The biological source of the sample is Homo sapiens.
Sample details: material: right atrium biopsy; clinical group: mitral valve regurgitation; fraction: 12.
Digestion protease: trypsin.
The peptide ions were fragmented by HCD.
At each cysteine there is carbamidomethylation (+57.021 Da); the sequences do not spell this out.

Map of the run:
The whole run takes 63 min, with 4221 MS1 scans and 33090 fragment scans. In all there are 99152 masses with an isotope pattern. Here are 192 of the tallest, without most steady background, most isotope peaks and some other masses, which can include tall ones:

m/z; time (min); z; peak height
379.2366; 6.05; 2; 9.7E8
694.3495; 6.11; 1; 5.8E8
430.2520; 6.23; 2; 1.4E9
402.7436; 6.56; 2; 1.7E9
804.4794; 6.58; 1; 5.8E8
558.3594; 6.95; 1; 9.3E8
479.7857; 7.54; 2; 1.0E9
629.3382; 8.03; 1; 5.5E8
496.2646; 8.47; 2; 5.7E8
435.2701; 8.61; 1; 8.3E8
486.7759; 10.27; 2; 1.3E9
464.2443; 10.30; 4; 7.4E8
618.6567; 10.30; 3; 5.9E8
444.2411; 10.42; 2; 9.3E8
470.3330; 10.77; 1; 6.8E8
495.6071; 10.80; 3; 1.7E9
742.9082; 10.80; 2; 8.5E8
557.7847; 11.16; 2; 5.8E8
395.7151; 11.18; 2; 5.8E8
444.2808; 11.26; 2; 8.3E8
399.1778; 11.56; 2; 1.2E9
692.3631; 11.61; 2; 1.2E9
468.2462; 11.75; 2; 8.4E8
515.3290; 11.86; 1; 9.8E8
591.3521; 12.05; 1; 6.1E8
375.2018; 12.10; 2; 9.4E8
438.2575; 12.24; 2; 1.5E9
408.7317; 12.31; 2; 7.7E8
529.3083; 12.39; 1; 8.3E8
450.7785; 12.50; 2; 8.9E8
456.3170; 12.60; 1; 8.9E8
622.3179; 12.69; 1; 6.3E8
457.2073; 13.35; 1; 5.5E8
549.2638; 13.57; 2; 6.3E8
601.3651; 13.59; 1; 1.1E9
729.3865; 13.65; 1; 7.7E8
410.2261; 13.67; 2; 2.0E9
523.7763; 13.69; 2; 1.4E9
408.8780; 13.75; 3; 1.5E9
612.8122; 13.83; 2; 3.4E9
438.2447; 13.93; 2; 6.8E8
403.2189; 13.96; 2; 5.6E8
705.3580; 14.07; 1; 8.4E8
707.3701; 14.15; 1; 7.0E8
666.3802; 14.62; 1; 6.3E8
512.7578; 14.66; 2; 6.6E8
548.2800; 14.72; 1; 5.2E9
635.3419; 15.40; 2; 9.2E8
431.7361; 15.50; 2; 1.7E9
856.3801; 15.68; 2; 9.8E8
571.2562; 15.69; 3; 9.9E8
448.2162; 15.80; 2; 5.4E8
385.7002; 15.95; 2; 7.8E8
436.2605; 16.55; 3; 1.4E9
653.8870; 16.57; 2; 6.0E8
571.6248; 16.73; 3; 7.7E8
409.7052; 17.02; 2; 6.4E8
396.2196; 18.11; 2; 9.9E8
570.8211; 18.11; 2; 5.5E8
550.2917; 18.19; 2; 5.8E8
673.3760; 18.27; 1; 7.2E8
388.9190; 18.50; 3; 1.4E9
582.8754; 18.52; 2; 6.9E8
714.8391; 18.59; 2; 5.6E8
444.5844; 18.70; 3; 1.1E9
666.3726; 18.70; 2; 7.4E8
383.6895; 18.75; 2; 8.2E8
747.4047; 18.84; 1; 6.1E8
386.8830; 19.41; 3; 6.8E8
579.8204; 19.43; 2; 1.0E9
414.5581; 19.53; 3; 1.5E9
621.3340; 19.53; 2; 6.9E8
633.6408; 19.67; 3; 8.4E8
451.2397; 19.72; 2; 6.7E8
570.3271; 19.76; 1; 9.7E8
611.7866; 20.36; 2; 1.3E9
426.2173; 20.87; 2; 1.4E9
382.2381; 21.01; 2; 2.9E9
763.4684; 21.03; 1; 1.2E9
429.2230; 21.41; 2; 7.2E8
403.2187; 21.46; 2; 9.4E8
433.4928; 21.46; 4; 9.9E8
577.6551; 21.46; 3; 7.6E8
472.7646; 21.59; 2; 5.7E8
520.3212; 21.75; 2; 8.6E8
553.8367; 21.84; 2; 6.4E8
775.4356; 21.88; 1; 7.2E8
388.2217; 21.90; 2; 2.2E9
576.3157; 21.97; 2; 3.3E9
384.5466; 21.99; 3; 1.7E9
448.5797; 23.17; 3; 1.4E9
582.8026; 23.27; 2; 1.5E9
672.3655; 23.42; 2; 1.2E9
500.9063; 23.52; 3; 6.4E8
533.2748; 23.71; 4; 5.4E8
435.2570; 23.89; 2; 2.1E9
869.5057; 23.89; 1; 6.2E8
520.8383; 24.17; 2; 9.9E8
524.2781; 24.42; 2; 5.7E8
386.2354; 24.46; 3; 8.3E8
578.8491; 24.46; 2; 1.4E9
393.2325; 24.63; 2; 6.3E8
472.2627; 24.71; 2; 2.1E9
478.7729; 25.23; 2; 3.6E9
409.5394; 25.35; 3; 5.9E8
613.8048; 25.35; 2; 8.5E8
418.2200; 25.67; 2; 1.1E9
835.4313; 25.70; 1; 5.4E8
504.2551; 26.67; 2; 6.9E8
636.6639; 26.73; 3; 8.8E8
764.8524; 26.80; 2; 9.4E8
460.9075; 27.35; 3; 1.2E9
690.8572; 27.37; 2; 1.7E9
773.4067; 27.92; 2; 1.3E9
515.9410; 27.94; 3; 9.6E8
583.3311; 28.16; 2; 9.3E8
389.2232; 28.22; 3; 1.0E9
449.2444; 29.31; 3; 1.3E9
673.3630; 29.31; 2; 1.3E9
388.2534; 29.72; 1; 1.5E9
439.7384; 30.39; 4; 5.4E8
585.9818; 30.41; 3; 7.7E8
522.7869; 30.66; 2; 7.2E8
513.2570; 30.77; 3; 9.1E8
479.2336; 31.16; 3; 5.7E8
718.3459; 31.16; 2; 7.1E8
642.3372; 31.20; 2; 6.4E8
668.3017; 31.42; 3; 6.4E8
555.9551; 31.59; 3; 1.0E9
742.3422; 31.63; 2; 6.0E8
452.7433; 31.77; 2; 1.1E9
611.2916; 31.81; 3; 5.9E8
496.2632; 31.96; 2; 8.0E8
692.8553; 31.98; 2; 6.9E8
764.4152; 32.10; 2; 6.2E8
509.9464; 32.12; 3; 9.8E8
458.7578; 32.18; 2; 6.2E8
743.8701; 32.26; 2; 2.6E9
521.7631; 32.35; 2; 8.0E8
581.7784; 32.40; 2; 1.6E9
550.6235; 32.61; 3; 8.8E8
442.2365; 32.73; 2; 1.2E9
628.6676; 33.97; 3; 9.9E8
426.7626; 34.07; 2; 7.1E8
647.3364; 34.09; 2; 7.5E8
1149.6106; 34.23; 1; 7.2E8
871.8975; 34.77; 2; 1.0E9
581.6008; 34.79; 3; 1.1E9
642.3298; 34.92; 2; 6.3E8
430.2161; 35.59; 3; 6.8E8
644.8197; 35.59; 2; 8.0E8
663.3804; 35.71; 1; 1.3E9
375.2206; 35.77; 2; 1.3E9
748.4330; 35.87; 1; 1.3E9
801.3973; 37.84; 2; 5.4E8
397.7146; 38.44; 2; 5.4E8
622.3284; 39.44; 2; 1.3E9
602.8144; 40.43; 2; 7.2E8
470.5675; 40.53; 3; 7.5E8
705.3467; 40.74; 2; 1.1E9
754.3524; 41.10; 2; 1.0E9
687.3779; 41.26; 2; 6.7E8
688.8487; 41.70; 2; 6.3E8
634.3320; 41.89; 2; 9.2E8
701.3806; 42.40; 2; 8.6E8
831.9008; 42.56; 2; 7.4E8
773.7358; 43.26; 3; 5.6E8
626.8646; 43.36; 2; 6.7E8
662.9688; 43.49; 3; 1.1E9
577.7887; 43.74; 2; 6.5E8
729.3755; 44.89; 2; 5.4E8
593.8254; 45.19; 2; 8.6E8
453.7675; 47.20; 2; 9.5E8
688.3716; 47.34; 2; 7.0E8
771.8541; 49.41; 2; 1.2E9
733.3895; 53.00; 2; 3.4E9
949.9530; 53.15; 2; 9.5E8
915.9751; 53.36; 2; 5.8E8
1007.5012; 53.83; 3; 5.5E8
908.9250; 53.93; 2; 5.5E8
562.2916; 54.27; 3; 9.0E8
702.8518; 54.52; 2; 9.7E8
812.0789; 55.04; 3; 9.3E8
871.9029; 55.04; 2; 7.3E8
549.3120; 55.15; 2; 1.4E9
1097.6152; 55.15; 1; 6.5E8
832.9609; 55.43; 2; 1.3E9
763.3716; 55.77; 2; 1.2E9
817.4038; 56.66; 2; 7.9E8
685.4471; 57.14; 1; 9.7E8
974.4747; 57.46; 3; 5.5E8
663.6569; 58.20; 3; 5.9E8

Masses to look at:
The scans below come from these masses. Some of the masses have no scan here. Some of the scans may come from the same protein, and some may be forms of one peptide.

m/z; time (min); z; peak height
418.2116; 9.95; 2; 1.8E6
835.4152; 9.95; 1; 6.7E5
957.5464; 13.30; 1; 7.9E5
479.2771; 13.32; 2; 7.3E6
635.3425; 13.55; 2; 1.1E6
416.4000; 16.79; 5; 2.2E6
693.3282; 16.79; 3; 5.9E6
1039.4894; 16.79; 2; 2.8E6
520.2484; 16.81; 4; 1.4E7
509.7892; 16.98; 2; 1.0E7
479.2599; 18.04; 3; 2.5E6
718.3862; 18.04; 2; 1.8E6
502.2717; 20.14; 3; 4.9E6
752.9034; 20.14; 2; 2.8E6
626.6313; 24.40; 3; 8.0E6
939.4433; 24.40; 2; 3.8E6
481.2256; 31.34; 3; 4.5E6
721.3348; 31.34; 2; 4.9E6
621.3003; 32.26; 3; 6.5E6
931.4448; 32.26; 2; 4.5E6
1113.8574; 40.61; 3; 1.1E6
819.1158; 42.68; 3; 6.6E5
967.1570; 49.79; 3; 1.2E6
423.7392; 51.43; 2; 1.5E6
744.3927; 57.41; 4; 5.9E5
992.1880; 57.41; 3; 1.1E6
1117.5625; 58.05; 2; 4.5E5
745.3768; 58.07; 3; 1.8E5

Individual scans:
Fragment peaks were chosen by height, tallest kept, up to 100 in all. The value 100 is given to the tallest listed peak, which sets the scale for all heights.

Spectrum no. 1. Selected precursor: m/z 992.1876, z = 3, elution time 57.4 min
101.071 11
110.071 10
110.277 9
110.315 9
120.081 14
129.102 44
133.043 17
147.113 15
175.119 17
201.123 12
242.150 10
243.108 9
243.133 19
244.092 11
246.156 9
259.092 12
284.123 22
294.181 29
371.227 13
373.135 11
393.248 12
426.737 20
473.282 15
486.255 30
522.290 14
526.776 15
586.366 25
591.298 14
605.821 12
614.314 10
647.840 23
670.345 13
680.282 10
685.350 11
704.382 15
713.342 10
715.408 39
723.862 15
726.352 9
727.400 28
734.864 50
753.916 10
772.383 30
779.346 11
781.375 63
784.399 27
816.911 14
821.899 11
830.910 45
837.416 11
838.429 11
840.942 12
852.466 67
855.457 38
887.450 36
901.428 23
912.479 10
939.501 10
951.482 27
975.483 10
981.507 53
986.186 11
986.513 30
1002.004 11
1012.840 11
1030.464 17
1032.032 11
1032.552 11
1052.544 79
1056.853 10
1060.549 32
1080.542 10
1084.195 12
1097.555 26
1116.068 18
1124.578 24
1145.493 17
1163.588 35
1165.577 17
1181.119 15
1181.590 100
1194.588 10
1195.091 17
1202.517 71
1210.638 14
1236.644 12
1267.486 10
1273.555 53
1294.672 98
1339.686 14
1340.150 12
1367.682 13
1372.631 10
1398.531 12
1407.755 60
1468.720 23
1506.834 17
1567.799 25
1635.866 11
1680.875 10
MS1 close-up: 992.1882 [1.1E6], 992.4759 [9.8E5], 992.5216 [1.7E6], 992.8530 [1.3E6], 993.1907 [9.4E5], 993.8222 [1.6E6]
Top hit: KLEDQLQGGQLEEVILQ[Deamidated]AEHELNLAR (99%)
Ion assignments:
m/z 175.119: y1
m/z 246.156: y2
m/z 473.282: y4
m/z 586.366: y5
m/z 715.408: y6
m/z 852.466: y7
m/z 426.737: y7²⁺
m/z 981.507: y8
m/z 1052.544: y9
m/z 526.776: y9²⁺
m/z 1181.590: y10
m/z 591.298: y10²⁺
m/z 1294.672: y11
m/z 647.840: y11²⁺
m/z 1407.755: y12
m/z 704.382: y12²⁺
m/z 1506.834: y13
m/z 753.916: y13²⁺
m/z 1635.866: y14
m/z 939.501: y16²⁺
m/z 1032.032: y18²⁺
m/z 1060.549: y19²⁺
m/z 1124.578: y20²⁺
m/z 1181.119: y21²⁺
m/z 371.227: b3
m/z 486.255: b4
m/z 614.314: b5
m/z 727.400: b6
m/z 855.457: b7
m/z 912.479: b8
m/z 1097.555: b10
m/z 1210.638: b11
m/z 605.821: b11²⁺
m/z 1339.686: b12
m/z 670.345: b12²⁺
m/z 1468.720: b13
m/z 734.864: b13²⁺
m/z 1567.799: b14
m/z 784.399: b14²⁺
m/z 1680.875: b15
m/z 840.942: b15²⁺
m/z 1195.091: b21²⁺
m/z 1163.588: y10-H2O
m/z 1116.068: y20-NH3²⁺
m/z 1236.644: y22-NH3²⁺
m/z 838.429: b7-NH3
m/z 951.482: b9-H2O
m/z 726.352: b13-NH3²⁺
m/z 986.186: precursor-H2O³⁺
m/z 986.513: precursor-NH3³⁺
m/z 242.150: internal QL
m/z 243.108: internal QGG
m/z 243.133: internal LE
m/z 244.092: internal DQ
m/z 259.092: internal EE
m/z 373.135: internal EDQ
m/z 101.071: imm. Q
m/z 110.071: imm. H

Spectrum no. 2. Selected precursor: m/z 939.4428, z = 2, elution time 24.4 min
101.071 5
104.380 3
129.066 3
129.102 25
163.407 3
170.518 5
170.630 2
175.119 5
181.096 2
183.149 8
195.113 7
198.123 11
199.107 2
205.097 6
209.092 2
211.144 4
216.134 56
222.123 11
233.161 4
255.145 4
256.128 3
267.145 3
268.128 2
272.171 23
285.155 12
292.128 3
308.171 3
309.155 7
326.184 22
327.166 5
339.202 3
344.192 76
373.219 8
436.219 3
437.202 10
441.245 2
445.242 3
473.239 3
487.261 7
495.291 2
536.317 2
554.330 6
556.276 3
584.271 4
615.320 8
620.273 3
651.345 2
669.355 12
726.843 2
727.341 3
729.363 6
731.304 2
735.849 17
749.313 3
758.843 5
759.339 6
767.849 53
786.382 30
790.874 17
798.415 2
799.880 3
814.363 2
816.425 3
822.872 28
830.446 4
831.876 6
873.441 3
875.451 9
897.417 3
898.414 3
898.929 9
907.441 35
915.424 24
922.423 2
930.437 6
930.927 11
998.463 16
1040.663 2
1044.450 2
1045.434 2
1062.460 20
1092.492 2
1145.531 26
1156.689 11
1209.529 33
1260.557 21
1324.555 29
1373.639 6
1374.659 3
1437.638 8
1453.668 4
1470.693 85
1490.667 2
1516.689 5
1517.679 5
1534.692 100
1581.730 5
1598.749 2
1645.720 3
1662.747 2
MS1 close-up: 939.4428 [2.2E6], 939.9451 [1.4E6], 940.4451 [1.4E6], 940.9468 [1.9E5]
Top hit: SKQPLDFM[Oxidation]EGNQNTPR (99%)
Ion assignments:
m/z 175.119: y1
m/z 272.171: y2
m/z 373.219: y3
m/z 487.261: y4
m/z 615.320: y5
m/z 729.363: y6
m/z 786.382: y7
m/z 915.424: y8
m/z 1062.460: y9
m/z 1209.529: y10
m/z 1324.555: y11
m/z 1437.638: y12
m/z 1534.692: y13
m/z 767.849: y13²⁺
m/z 1662.747: y14
m/z 831.876: y14²⁺
m/z 216.134: b2
m/z 344.192: b3
m/z 441.245: b4
m/z 554.330: b5
m/z 669.355: b6
m/z 816.425: b7
m/z 1092.492: b9
m/z 255.145: y2-NH3
m/z 897.417: y8-H2O
m/z 998.463: y9-CH4SO
m/z 1044.450: y9-H2O
m/z 1045.434: y9-NH3
m/z 1145.531: y10-CH4SO
m/z 1260.557: y11-CH4SO
m/z 1373.639: y12-CH4SO
m/z 1470.693: y13-CH4SO
m/z 1516.689: y13-H2O
m/z 1517.679: y13-NH3
m/z 735.849: y13-CH4SO²⁺
m/z 758.843: y13-H2O²⁺
m/z 759.339: y13-NH3²⁺
m/z 1598.749: y14-CH4SO
m/z 1645.720: y14-NH3
m/z 799.880: y14-CH4SO²⁺
m/z 822.872: y14-H2O²⁺
m/z 198.123: b2-H2O
m/z 199.107: b2-NH3
m/z 326.184: b3-H2O
m/z 327.166: b3-NH3
m/z 536.317: b5-H2O
m/z 651.345: b6-H2O
m/z 798.415: b7-H2O
m/z 907.441: precursor-CH4SO²⁺
m/z 930.437: precursor-H2O²⁺
m/z 930.927: precursor-NH3²⁺
m/z 183.149: internal PL-CO
m/z 211.144: internal PL
m/z 339.202: internal QPL
m/z 473.239: internal PLDF
m/z 620.273: internal PLDFM[Oxidation]
m/z 749.313: internal PLDFM[Oxidation]E
m/z 101.071: imm. Q
m/z 898.414: y8-H2O iso1

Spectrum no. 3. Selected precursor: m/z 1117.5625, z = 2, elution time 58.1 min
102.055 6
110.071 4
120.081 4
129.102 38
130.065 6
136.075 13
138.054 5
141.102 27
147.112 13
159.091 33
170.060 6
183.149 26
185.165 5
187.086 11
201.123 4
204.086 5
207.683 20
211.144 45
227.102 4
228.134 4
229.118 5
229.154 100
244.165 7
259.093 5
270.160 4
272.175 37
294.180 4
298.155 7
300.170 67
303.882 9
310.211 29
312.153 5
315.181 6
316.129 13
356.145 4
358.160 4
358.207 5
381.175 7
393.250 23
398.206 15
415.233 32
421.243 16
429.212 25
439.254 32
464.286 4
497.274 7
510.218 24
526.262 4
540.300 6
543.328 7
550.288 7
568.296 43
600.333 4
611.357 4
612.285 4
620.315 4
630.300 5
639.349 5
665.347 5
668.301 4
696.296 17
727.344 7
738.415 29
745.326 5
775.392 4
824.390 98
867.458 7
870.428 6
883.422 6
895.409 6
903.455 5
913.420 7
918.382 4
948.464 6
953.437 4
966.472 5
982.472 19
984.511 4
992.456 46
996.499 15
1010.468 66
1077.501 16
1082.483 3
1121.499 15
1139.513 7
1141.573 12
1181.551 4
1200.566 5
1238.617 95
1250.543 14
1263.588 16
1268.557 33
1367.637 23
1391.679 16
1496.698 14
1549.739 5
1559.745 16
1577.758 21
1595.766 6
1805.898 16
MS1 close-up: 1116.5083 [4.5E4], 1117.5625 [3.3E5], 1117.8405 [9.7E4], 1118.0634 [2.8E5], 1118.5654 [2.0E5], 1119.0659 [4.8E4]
Top hit: LWEPLVEEPPADQ[Deamidated]WKWPI (95%)
Ion assignments:
m/z 229.154: y2
m/z 415.233: y3
m/z 543.328: y4
m/z 1141.573: y9
m/z 1238.617: y10
m/z 1496.698: y12
m/z 1595.766: y13
m/z 1805.898: y15
m/z 903.455: y15²⁺
m/z 300.170: b2
m/z 429.212: b3
m/z 526.262: b4
m/z 639.349: b5
m/z 738.415: b6
m/z 867.458: b7
m/z 996.499: b8
m/z 211.144: y2-H2O
m/z 1577.758: y13-H2O
m/z 272.175: a2
m/z 611.357: a5
m/z 310.211: internal PLV
m/z 356.145: internal EEP
m/z 358.160: internal VEE
m/z 381.175: internal PPAD
m/z 439.254: internal EPLV
m/z 510.218: internal PPADQ[Deamidated]
m/z 568.296: internal PLVEE
m/z 630.300: internal Q[Deamidated]WKW
m/z 665.347: internal PLVEEP
m/z 696.296: internal PPADQ[Deamidated]W
m/z 102.055: imm. E
m/z 159.091: imm. W

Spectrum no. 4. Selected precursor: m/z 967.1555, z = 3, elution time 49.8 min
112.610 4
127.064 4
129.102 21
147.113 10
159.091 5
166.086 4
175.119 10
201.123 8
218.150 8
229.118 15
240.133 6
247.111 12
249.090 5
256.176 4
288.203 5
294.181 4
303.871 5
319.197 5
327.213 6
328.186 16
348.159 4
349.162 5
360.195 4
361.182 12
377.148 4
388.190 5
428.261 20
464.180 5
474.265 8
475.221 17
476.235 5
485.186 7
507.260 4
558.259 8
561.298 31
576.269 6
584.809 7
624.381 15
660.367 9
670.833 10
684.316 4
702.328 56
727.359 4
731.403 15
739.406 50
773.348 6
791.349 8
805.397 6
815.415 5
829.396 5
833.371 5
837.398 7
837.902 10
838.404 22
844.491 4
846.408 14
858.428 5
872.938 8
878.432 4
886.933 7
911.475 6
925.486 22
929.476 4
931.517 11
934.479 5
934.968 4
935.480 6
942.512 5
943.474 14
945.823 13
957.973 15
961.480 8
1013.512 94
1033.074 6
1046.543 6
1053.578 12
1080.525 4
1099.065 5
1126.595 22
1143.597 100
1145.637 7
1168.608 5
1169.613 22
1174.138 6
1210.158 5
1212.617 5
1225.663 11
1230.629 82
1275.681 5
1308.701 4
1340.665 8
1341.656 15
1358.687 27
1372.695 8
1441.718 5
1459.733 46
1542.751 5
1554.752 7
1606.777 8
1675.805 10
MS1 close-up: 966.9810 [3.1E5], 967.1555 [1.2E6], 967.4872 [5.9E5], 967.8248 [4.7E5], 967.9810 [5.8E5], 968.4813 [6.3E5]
Top hit: unassigned
A peptide near this m/z would explain some peaks: RVATPVDWKDGDSVM[Oxidation]VLPTIPEEEAK, charge 3, m/z 966.82; its peaks: y1 147.113, y2 218.150, b2 256.176, b3 327.213, b4 428.261, y4 476.235, b6 624.381, y6 702.328, b7 739.406, y7 815.415, b8 925.486, y9 1013.512, b9 1053.578, y10 1126.595, b10 1168.608, y11 1225.663, b12 1340.665, y12 1372.695

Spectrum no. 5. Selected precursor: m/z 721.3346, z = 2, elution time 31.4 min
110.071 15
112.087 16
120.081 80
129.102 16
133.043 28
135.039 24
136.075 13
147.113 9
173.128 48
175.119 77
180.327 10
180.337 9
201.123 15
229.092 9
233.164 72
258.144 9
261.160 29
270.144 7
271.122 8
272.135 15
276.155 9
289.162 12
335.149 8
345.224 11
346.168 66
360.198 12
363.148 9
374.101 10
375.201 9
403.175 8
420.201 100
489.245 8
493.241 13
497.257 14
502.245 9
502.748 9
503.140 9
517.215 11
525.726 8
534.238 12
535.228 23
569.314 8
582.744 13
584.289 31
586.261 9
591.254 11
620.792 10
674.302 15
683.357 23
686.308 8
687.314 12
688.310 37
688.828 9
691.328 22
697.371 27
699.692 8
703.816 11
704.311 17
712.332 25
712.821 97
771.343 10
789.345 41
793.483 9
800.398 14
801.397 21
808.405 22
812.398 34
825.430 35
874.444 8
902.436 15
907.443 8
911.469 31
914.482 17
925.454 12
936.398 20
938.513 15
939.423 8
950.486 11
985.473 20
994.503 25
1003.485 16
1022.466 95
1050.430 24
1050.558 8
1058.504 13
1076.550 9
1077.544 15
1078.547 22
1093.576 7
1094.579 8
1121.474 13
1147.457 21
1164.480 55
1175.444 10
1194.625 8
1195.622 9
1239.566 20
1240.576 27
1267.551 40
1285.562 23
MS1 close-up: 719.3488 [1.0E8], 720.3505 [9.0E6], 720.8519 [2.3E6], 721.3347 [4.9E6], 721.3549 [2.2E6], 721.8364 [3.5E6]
Top hit: FLNNFDRDMNR (99%)
Ion assignments:
m/z 175.119: y1
m/z 289.162: y2
m/z 420.201: y3
m/z 535.228: y4
m/z 691.328: y5
m/z 346.168: y5²⁺
m/z 534.238: y8²⁺
m/z 591.254: y9²⁺
m/z 261.160: b2
m/z 375.201: b3
m/z 489.245: b4
m/z 907.443: b7
m/z 1022.466: b8
m/z 1267.551: b10
m/z 272.135: y2-NH3
m/z 403.175: y3-NH3
m/z 517.215: y4-H2O
m/z 674.302: y5-NH3
m/z 936.398: y7-NH3
m/z 525.726: y8-NH3²⁺
m/z 1164.480: y9-NH3
m/z 582.744: y9-NH3²⁺
m/z 233.164: a2
m/z 712.332: precursor-H2O²⁺
m/z 712.821: precursor-NH3²⁺
m/z 229.092: internal NN
m/z 112.087: imm. R-NH3
m/z 120.081: imm. F

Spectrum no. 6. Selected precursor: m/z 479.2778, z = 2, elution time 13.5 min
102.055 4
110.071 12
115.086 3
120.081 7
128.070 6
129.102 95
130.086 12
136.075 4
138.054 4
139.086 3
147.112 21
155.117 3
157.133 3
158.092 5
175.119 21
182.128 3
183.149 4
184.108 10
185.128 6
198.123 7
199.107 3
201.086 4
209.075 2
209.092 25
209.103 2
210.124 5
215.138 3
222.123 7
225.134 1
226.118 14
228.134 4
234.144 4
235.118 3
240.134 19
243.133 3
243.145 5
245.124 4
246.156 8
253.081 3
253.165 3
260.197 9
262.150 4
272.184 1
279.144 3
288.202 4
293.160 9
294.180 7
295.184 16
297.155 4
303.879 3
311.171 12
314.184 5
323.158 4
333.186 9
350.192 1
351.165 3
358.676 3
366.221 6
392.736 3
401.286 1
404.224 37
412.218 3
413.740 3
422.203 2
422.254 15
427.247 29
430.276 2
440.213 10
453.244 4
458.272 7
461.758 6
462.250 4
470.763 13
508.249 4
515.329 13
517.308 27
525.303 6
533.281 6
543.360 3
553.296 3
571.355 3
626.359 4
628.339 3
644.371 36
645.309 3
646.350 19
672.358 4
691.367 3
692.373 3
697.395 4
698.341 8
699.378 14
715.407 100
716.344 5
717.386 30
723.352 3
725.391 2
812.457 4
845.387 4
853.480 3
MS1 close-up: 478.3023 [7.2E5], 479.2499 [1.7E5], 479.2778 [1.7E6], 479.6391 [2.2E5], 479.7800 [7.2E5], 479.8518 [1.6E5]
Top hit: NKAENLLR (99%)
Ion assignments:
m/z 175.119: y1
m/z 288.202: y2
m/z 401.286: y3
m/z 515.329: y4
m/z 644.371: y5
m/z 715.407: y6
m/z 422.254: y7²⁺
m/z 243.145: b2
m/z 314.184: b3
m/z 158.092: y1-NH3
m/z 626.359: y5-H2O
m/z 697.395: y6-H2O
m/z 413.740: y7-NH3²⁺
m/z 225.134: b2-H2O
m/z 226.118: b2-NH3
m/z 297.155: b3-NH3
m/z 470.763: precursor-NH3²⁺
m/z 102.055: imm. E

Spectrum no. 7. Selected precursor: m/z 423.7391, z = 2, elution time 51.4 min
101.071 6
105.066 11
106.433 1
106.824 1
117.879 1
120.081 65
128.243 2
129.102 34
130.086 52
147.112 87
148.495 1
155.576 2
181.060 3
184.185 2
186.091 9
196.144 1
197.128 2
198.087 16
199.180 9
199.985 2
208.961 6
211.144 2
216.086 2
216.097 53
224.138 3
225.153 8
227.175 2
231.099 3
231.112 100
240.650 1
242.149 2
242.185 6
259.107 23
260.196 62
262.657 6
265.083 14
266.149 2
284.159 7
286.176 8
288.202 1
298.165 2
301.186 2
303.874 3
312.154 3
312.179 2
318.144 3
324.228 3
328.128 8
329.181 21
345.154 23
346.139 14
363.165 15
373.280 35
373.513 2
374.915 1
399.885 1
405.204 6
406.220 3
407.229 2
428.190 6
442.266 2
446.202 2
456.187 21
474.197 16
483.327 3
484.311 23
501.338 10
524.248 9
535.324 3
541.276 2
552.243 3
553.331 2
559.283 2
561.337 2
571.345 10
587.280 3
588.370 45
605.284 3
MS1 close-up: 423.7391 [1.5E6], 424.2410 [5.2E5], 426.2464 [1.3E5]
Top hit: [Gln->pyro-Glu]-QFSQILK (99%)
Ion assignments:
m/z 147.112: y1
m/z 260.196: y2
m/z 373.280: y3
m/z 501.338: y4
m/z 588.370: y5
m/z 259.107: b2
m/z 346.139: b3
m/z 474.197: b4
m/z 587.280: b5
m/z 129.102: y1-H2O
m/z 130.086: y1-NH3
m/z 242.185: y2-H2O
m/z 483.327: y4-H2O
m/z 484.311: y4-NH3
m/z 571.345: y5-NH3
m/z 286.176: y5-NH3²⁺
m/z 328.128: b3-H2O
m/z 456.187: b4-H2O
m/z 231.112: a2
m/z 318.144: a3
m/z 446.202: a4
m/z 559.283: a5
m/z 198.087: internal SQ-H2O
m/z 199.180: internal IL-CO
m/z 216.097: internal SQ
m/z 227.175: internal IL
m/z 242.149: internal QI
m/z 329.181: internal SQI
m/z 345.154: internal FSQ-H2O
m/z 363.165: internal FSQ
m/z 442.266: internal SQIL
m/z 101.071: imm. Q
m/z 120.081: imm. F

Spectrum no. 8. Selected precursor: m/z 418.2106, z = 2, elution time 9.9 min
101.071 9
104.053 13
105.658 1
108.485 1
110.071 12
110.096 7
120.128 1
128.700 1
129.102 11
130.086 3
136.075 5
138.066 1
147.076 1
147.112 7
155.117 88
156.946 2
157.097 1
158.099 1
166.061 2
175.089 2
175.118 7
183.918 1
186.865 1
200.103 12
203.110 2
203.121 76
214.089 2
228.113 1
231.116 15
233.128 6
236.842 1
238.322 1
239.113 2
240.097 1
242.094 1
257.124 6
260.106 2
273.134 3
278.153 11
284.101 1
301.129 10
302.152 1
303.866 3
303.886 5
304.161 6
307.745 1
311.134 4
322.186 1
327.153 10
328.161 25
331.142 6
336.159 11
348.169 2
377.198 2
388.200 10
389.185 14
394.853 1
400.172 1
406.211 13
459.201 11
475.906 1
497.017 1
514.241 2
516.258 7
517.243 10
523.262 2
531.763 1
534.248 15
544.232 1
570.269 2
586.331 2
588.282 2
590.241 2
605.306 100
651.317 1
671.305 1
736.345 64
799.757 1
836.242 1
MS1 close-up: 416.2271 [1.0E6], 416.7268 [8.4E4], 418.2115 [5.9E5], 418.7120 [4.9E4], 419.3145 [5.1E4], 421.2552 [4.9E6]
Top hit: VMAQQMK (99%)
Ion assignments:
m/z 147.112: y1
m/z 278.153: y2
m/z 406.211: y3
m/z 605.306: y5
m/z 736.345: y6
m/z 231.116: b2
m/z 302.152: b3
m/z 129.102: y1-H2O
m/z 130.086: y1-NH3
m/z 388.200: y3-H2O
m/z 389.185: y3-NH3
m/z 516.258: y4-H2O
m/z 517.243: y4-NH3
m/z 588.282: y5-NH3
m/z 671.305: b6-H2O
m/z 203.121: a2
m/z 200.103: internal AQ
m/z 257.124: internal QQ
m/z 260.106: internal QM
m/z 328.161: internal AQQ
m/z 331.142: internal MAQ
m/z 459.201: internal MAQQ
m/z 101.071: imm. Q
m/z 104.053: imm. M

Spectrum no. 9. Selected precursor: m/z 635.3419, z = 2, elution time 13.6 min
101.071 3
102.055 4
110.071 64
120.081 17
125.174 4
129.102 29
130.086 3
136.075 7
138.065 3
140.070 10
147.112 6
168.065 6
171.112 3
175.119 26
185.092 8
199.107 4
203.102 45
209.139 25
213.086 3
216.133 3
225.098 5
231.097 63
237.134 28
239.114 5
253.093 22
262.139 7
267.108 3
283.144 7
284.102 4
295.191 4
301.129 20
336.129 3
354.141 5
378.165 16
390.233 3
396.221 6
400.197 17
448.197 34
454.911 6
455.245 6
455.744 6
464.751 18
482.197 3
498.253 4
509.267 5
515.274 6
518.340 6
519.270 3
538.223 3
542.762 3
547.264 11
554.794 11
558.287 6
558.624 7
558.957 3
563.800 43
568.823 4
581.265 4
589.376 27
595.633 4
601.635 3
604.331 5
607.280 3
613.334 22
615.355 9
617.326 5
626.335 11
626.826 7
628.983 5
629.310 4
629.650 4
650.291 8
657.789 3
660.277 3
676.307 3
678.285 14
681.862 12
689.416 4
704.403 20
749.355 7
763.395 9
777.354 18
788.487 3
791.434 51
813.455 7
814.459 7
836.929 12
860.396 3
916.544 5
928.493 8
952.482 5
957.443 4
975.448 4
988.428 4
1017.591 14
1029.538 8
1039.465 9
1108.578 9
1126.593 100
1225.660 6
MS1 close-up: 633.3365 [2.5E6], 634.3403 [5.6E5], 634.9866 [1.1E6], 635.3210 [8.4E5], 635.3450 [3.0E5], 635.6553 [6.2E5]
Top hit: DHTQVVSLKDK (95%)
Ion assignments:
m/z 147.112: y1
m/z 262.139: y2
m/z 390.233: y3
m/z 689.416: y6
m/z 788.487: y7
m/z 916.544: y8
m/z 1017.591: y9
m/z 253.093: b2
m/z 354.141: b3
m/z 482.197: b4
m/z 581.265: b5
m/z 129.102: y1-H2O
m/z 130.086: y1-NH3
m/z 568.823: y10-H2O²⁺
m/z 336.129: b3-H2O
m/z 749.355: b7-H2O
m/z 225.098: a2
m/z 626.335: precursor-H2O²⁺
m/z 626.826: precursor-NH3²⁺
m/z 101.071: imm. Q
m/z 110.071: imm. H

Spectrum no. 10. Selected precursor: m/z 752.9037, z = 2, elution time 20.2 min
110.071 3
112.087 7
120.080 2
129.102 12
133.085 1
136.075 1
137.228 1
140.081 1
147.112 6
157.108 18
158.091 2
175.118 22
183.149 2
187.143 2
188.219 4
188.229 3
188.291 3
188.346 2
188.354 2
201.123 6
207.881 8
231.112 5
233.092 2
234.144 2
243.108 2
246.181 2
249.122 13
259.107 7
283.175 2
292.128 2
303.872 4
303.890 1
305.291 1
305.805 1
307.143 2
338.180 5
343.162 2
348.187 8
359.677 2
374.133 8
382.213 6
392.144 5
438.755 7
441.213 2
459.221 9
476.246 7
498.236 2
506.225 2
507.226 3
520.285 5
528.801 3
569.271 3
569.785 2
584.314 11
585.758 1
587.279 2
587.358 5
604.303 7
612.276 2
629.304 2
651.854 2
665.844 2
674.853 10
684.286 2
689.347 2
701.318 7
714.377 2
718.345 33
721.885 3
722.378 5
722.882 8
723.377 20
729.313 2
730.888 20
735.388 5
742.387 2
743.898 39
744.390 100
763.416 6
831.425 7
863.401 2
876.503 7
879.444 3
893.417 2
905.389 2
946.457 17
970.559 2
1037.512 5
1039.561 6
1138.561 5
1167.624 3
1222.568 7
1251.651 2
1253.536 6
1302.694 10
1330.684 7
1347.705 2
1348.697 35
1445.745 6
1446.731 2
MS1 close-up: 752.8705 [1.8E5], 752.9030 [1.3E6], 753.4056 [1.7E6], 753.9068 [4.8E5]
Top hit: RPITGTHLYQYR (99%)
Ion assignments:
m/z 175.118: y1
m/z 338.180: y2
m/z 629.304: y4
m/z 742.387: y5
m/z 879.444: y6
m/z 1037.512: y8
m/z 1138.561: y9
m/z 569.785: y9²⁺
m/z 1251.651: y10
m/z 1348.697: y11
m/z 674.853: y11²⁺
m/z 763.416: b7
m/z 382.213: b7²⁺
m/z 876.503: b8
m/z 438.755: b8²⁺
m/z 1039.561: b9
m/z 520.285: b9²⁺
m/z 1167.624: b10
m/z 584.314: b10²⁺
m/z 1330.684: b11
m/z 665.844: b11²⁺
m/z 157.108: y1-H2O
m/z 158.091: y1-NH3
m/z 612.276: y4-NH3
m/z 1302.694: a11
m/z 743.898: precursor-H2O²⁺
m/z 744.390: precursor-NH3²⁺
m/z 292.128: internal YQ
m/z 110.071: imm. H
m/z 112.087: imm. R-NH3
m/z 136.075: imm. Y

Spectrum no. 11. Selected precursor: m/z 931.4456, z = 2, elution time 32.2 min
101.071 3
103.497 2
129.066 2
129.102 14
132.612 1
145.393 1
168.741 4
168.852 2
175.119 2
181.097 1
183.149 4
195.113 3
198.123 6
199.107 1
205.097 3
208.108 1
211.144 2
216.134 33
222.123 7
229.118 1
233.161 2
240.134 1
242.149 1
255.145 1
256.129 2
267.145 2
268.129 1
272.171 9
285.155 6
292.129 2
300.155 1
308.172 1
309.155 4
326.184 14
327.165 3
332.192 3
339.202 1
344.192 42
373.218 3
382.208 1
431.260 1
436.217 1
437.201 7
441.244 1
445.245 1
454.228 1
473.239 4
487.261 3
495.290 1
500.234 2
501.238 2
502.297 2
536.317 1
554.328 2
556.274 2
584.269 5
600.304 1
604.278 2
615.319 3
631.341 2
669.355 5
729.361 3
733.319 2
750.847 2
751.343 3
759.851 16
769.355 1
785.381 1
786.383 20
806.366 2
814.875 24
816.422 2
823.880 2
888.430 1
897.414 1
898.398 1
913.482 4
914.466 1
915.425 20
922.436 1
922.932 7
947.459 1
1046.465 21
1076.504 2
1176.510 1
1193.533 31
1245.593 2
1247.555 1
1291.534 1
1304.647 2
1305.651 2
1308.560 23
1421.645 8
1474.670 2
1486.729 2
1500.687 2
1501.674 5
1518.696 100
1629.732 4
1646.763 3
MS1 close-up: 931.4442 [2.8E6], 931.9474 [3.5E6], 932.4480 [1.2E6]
Against scan 2, this peptide measures about 15.99 Da lighter. Shared peaks include that scan's y1, y2, y3, y4, y5, y6, y7 and y8. Moved by the same mass: that scan's b9 to 1076.504, y9 to 1046.465, y10 to 1193.533, y11 to 1308.560, y12 to 1421.645.
Top hit: SKQPLDFMEGNQNTPR (99%)
Ion assignments:
m/z 175.119: y1
m/z 272.171: y2
m/z 373.218: y3
m/z 487.261: y4
m/z 615.319: y5
m/z 729.361: y6
m/z 786.383: y7
m/z 915.425: y8
m/z 1046.465: y9
m/z 1193.533: y10
m/z 1308.560: y11
m/z 1421.645: y12
m/z 1518.696: y13
m/z 759.851: y13²⁺
m/z 1646.763: y14
m/z 823.880: y14²⁺
m/z 216.134: b2
m/z 344.192: b3
m/z 441.244: b4
m/z 554.328: b5
m/z 669.355: b6
m/z 816.422: b7
m/z 947.459: b8
m/z 1076.504: b9
m/z 255.145: y2-NH3
m/z 769.355: y7-NH3
m/z 897.414: y8-H2O
m/z 898.398: y8-NH3
m/z 1176.510: y10-NH3
m/z 1291.534: y11-NH3
m/z 1500.687: y13-H2O
m/z 1501.674: y13-NH3
m/z 750.847: y13-H2O²⁺
m/z 751.343: y13-NH3²⁺
m/z 1629.732: y14-NH3
m/z 814.875: y14-H2O²⁺
m/z 198.123: b2-H2O
m/z 199.107: b2-NH3
m/z 326.184: b3-H2O
m/z 327.165: b3-NH3
m/z 536.317: b5-H2O
m/z 922.436: precursor-H2O²⁺
m/z 922.932: precursor-NH3²⁺
m/z 183.149: internal PL-CO
m/z 211.144: internal PL
m/z 229.118: internal LD
m/z 339.202: internal QPL
m/z 454.228: internal QPLD
m/z 473.239: internal PLDF
m/z 604.278: internal PLDFM
m/z 733.319: internal PLDFME
m/z 101.071: imm. Q

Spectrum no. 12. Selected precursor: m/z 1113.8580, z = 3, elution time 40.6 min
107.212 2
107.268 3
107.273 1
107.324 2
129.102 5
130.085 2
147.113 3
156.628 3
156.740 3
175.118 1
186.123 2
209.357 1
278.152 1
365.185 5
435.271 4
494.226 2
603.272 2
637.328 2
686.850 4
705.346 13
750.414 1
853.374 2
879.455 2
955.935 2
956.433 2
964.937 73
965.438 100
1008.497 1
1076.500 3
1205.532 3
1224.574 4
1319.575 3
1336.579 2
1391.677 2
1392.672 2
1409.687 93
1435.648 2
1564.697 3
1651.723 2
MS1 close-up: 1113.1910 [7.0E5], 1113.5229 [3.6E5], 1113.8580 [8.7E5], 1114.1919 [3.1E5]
Top hit: unknown

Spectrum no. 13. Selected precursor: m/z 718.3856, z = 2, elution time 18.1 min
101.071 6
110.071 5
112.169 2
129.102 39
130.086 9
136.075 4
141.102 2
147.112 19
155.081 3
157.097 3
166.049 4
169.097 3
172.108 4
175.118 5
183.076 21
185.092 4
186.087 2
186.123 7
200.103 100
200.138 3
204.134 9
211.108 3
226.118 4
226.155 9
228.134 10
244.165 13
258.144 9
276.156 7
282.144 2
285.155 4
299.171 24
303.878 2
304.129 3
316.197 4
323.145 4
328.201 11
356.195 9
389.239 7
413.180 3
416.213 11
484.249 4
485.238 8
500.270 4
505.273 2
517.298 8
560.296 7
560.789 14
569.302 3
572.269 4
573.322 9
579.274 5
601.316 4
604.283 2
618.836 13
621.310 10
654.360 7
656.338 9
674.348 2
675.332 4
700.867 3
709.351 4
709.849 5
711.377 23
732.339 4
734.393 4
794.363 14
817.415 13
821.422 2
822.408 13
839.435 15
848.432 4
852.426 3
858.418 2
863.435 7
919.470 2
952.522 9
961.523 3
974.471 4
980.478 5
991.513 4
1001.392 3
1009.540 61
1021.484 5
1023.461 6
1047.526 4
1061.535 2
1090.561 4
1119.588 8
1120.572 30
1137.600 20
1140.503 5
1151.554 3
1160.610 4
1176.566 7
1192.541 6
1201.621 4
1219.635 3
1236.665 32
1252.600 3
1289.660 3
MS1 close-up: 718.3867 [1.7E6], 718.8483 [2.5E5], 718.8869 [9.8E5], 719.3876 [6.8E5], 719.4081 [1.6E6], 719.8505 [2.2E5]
Top hit: AQVQGLQGHQLEK (99%)
Ion assignments:
m/z 147.112: y1
m/z 276.156: y2
m/z 389.239: y3
m/z 517.298: y4
m/z 654.360: y5
m/z 711.377: y6
m/z 356.195: y6²⁺
m/z 839.435: y7
m/z 952.522: y8
m/z 1009.540: y9
m/z 505.273: y9²⁺
m/z 1137.600: y10
m/z 569.302: y10²⁺
m/z 1236.665: y11
m/z 618.836: y11²⁺
m/z 200.103: b2
m/z 299.171: b3
m/z 484.249: b5
m/z 919.470: b9
m/z 1047.526: b10
m/z 1160.610: b11
m/z 1289.660: b12
m/z 129.102: y1-H2O
m/z 130.086: y1-NH3
m/z 258.144: y2-H2O
m/z 500.270: y4-NH3
m/z 821.422: y7-H2O
m/z 822.408: y7-NH3
m/z 1119.588: y10-H2O
m/z 1120.572: y10-NH3
m/z 560.296: y10-H2O²⁺
m/z 560.789: y10-NH3²⁺
m/z 1219.635: y11-NH3
m/z 674.348: y12-NH3²⁺
m/z 183.076: b2-NH3
m/z 282.144: b3-NH3
m/z 172.108: a2
m/z 186.087: internal QG
m/z 200.138: internal QV-CO
m/z 228.134: internal QV
m/z 285.155: internal VQG
m/z 323.145: internal QGH
m/z 101.071: imm. Q
m/z 110.071: imm. H

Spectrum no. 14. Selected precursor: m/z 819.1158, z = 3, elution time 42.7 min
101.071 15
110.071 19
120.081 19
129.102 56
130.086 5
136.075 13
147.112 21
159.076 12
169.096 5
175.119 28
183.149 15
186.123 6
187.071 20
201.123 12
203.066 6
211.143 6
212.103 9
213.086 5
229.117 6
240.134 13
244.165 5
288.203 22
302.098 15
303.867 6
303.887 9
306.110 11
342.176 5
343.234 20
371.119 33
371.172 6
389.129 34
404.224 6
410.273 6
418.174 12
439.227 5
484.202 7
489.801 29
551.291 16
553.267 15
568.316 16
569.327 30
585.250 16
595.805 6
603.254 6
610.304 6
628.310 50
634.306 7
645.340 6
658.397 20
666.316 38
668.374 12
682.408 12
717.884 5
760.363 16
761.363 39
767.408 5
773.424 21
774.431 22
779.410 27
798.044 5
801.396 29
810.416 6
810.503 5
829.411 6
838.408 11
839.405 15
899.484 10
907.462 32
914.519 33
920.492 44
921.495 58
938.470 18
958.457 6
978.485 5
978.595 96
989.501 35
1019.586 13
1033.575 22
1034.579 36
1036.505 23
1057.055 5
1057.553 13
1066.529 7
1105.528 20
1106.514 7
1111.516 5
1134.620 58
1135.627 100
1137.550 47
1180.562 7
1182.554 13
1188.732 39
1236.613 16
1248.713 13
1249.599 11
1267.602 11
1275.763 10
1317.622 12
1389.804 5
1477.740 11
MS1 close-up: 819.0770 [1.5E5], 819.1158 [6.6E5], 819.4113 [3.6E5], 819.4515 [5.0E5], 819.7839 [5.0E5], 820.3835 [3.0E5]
Top hit: KECPIPNVQNSPIPAKLPEPVK (99%)
Ion assignments:
m/z 147.112: y1
m/z 343.234: y3
m/z 569.327: y5
m/z 682.408: y6
m/z 810.503: y7
m/z 978.595: y9
m/z 489.801: y9²⁺
m/z 1188.732: y11
m/z 1275.763: y12
m/z 1389.804: y13
m/z 914.519: y17²⁺
m/z 1019.586: y19²⁺
m/z 418.174: b3
m/z 628.310: b5
m/z 839.405: b7
m/z 938.470: b8
m/z 1066.529: b9
m/z 1180.562: b10
m/z 1267.602: b11
m/z 634.306: b11²⁺
m/z 1477.740: b13
m/z 1057.055: b19²⁺
m/z 129.102: y1-H2O
m/z 130.086: y1-NH3
m/z 240.134: b2-H2O
m/z 610.304: b5-H2O
m/z 1249.599: b11-H2O
m/z 342.176: internal NVQ
m/z 371.172: internal CPI
m/z 410.273: internal IPAK
m/z 439.227: internal PNVQ
m/z 553.267: internal PNVQN
m/z 101.071: imm. Q
Looks chimeric with: DADSITLFDVQQKR, charge 2, m/z 818.42; its peaks: y1 175.119, b2 187.071, b3 302.098, b4 389.129, y5 658.397, y6 773.424, y7 920.492, y8 1033.575, y9 1134.620

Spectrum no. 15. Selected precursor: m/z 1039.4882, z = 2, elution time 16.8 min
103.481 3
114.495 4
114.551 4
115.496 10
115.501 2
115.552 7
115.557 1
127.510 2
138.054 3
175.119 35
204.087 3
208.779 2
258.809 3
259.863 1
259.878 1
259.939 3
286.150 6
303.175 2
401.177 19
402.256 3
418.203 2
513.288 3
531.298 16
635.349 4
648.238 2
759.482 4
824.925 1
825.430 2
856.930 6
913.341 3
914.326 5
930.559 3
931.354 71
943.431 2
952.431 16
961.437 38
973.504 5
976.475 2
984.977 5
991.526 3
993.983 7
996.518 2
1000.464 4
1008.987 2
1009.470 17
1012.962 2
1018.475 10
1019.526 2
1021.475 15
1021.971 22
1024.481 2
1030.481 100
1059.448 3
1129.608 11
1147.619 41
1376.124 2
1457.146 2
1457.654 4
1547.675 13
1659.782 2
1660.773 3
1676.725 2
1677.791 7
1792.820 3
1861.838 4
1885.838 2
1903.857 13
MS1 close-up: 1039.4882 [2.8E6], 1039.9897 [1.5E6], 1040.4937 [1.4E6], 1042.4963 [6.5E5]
Top hit: REDCSPADKPYIDEARR (99%)
Ion assignments:
m/z 175.119: y1
m/z 402.256: y3
m/z 531.298: y4
m/z 1019.526: y8
m/z 1147.619: y9
m/z 1677.791: y14
m/z 1792.820: y15
m/z 961.437: y16²⁺
m/z 286.150: b2
m/z 401.177: b3
m/z 648.238: b5
m/z 931.354: b8
m/z 1059.448: b9
m/z 1547.675: b13
m/z 1676.725: b14
m/z 1903.857: b16
m/z 952.431: b16²⁺
m/z 513.288: y4-H2O
m/z 1129.608: y9-H2O
m/z 1659.782: y14-H2O
m/z 1660.773: y14-NH3
m/z 913.341: b8-H2O
m/z 914.326: b8-NH3
m/z 1885.838: b16-H2O
m/z 943.431: b16-H2O²⁺
m/z 1030.481: precursor-H2O²⁺

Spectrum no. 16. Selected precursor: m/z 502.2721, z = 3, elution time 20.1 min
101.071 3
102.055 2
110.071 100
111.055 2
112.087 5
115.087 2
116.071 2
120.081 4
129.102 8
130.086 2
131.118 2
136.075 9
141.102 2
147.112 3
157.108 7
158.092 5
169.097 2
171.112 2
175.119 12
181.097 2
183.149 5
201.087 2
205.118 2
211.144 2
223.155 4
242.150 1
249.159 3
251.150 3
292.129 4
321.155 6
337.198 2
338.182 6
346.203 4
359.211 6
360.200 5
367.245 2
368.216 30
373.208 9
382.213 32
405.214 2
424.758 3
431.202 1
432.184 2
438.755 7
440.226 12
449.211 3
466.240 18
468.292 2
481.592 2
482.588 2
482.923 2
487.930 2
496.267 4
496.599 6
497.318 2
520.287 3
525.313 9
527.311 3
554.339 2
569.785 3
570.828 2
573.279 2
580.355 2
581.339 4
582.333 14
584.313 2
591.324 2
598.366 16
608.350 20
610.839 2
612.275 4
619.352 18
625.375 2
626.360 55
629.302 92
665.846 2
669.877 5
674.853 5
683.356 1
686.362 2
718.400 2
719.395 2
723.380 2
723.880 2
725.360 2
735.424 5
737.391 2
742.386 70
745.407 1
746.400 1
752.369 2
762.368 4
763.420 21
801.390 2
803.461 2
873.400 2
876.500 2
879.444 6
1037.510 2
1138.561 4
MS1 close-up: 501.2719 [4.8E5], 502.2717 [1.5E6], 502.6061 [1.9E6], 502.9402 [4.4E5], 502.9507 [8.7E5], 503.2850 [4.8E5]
The same neutral mass as scan 10, in a different charge state and at about the same time. Shared peaks include scan 10's y2, y4, y5, y6, y8, y9, y9²⁺ and y11²⁺.
Top hit: RPITGTHLYQYR (99%)
Ion assignments:
m/z 175.119: y1
m/z 338.182: y2
m/z 466.240: y3
m/z 629.302: y4
m/z 742.386: y5
m/z 879.444: y6
m/z 440.226: y6²⁺
m/z 1037.510: y8
m/z 1138.561: y9
m/z 569.785: y9²⁺
m/z 674.853: y11²⁺
m/z 367.245: b3
m/z 468.292: b4
m/z 525.313: b5
m/z 626.360: b6
m/z 763.420: b7
m/z 382.213: b7²⁺
m/z 876.500: b8
m/z 438.755: b8²⁺
m/z 520.287: b9²⁺
m/z 584.313: b10²⁺
m/z 665.846: b11²⁺
m/z 157.108: y1-H2O
m/z 158.092: y1-NH3
m/z 321.155: y2-NH3
m/z 449.211: y3-NH3
m/z 612.275: y4-NH3
m/z 725.360: y5-NH3
m/z 608.350: b6-H2O
m/z 745.407: b7-H2O
m/z 746.400: b7-NH3
m/z 373.208: b7-H2O²⁺
m/z 497.318: a5
m/z 598.366: a6
m/z 735.424: a7
m/z 496.267: precursor-H2O³⁺
m/z 496.599: precursor-NH3³⁺
m/z 183.149: internal PI-CO
m/z 211.144: internal PI
m/z 223.155: internal HL-CO
m/z 251.150: internal HL
m/z 292.129: internal YQ
m/z 405.214: internal LYQ
m/z 101.071: imm. Q
m/z 110.071: imm. H
m/z 112.087: imm. R-NH3
m/z 136.075: imm. Y

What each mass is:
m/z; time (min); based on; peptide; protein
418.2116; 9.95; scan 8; VMAQQMK; PLCL1
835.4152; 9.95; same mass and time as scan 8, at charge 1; VMAQQMK; PLCL1
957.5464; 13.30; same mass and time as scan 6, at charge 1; NKAENLLR; PIK3R1
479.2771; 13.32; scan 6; NKAENLLR; PIK3R1
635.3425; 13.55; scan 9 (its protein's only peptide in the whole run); DHTQVVSLKDK; SMIM12 (rests on one peptide)
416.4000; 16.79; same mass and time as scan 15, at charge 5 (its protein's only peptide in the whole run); REDCSPADKPYIDEARR; CMBL (rests on one peptide)
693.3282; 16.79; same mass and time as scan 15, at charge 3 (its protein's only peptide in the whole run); REDCSPADKPYIDEARR; CMBL (rests on one peptide)
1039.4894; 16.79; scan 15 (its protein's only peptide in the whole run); REDCSPADKPYIDEARR; CMBL (rests on one peptide)
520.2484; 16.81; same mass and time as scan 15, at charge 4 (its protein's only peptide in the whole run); REDCSPADKPYIDEARR; CMBL (rests on one peptide)
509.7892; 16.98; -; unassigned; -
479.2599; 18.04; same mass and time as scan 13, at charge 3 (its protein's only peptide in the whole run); AQVQGLQGHQLEK; ARHGAP31 (rests on one peptide)
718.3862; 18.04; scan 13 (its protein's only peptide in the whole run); AQVQGLQGHQLEK; ARHGAP31 (rests on one peptide)
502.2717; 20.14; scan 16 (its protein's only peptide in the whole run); RPITGTHLYQYR; STARD7 (rests on one peptide)
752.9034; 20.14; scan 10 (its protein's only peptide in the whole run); RPITGTHLYQYR; STARD7 (rests on one peptide)
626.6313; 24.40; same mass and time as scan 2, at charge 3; SKQPLDFM[Oxidation]EGNQNTPR; PLCL1
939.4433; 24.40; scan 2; SKQPLDFM[Oxidation]EGNQNTPR; PLCL1
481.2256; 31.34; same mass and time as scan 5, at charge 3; FLNNFDRDMNR; GBE1
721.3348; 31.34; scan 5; FLNNFDRDMNR; GBE1
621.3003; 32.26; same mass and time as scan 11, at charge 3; SKQPLDFMEGNQNTPR; PLCL1
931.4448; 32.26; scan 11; SKQPLDFMEGNQNTPR; PLCL1
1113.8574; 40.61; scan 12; unassigned; -
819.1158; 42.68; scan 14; KECPIPNVQNSPIPAKLPEPVK; AAK1
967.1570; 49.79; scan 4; unassigned; -
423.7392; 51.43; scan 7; [Gln->pyro-Glu]-QFSQILK; GBE1
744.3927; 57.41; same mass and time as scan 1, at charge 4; KLEDQLQGGQLEEVILQ[Deamidated]AEHELNLAR; NDUFA5
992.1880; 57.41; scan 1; KLEDQLQGGQLEEVILQ[Deamidated]AEHELNLAR; NDUFA5
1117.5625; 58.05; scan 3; LWEPLVEEPPADQ[Deamidated]WKWPI; NDUFA5
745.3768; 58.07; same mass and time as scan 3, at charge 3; LWEPLVEEPPADQ[Deamidated]WKWPI; NDUFA5

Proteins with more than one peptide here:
- Scans 1 and 3: 2 peptides of NADH dehydrogenase [ubiquinone] 1 alpha subcomplex subunit 5 (NDUFA5, Q16718). These scans cover residues 67-92 and 99-116 of its 116 residues.
- Scans 2, 8 and 11: 2 peptides of Inactive phospholipase C-like protein 1 (PLCL1, Q15111). These scans cover residues 225-240 and 502-508 of its 1095 residues.
- Scans 5 and 7: 2 peptides of 1,4-alpha-glucan-branching enzyme (GBE1, Q04446). These scans cover residues 51-57 and 579-589 of its 702 residues.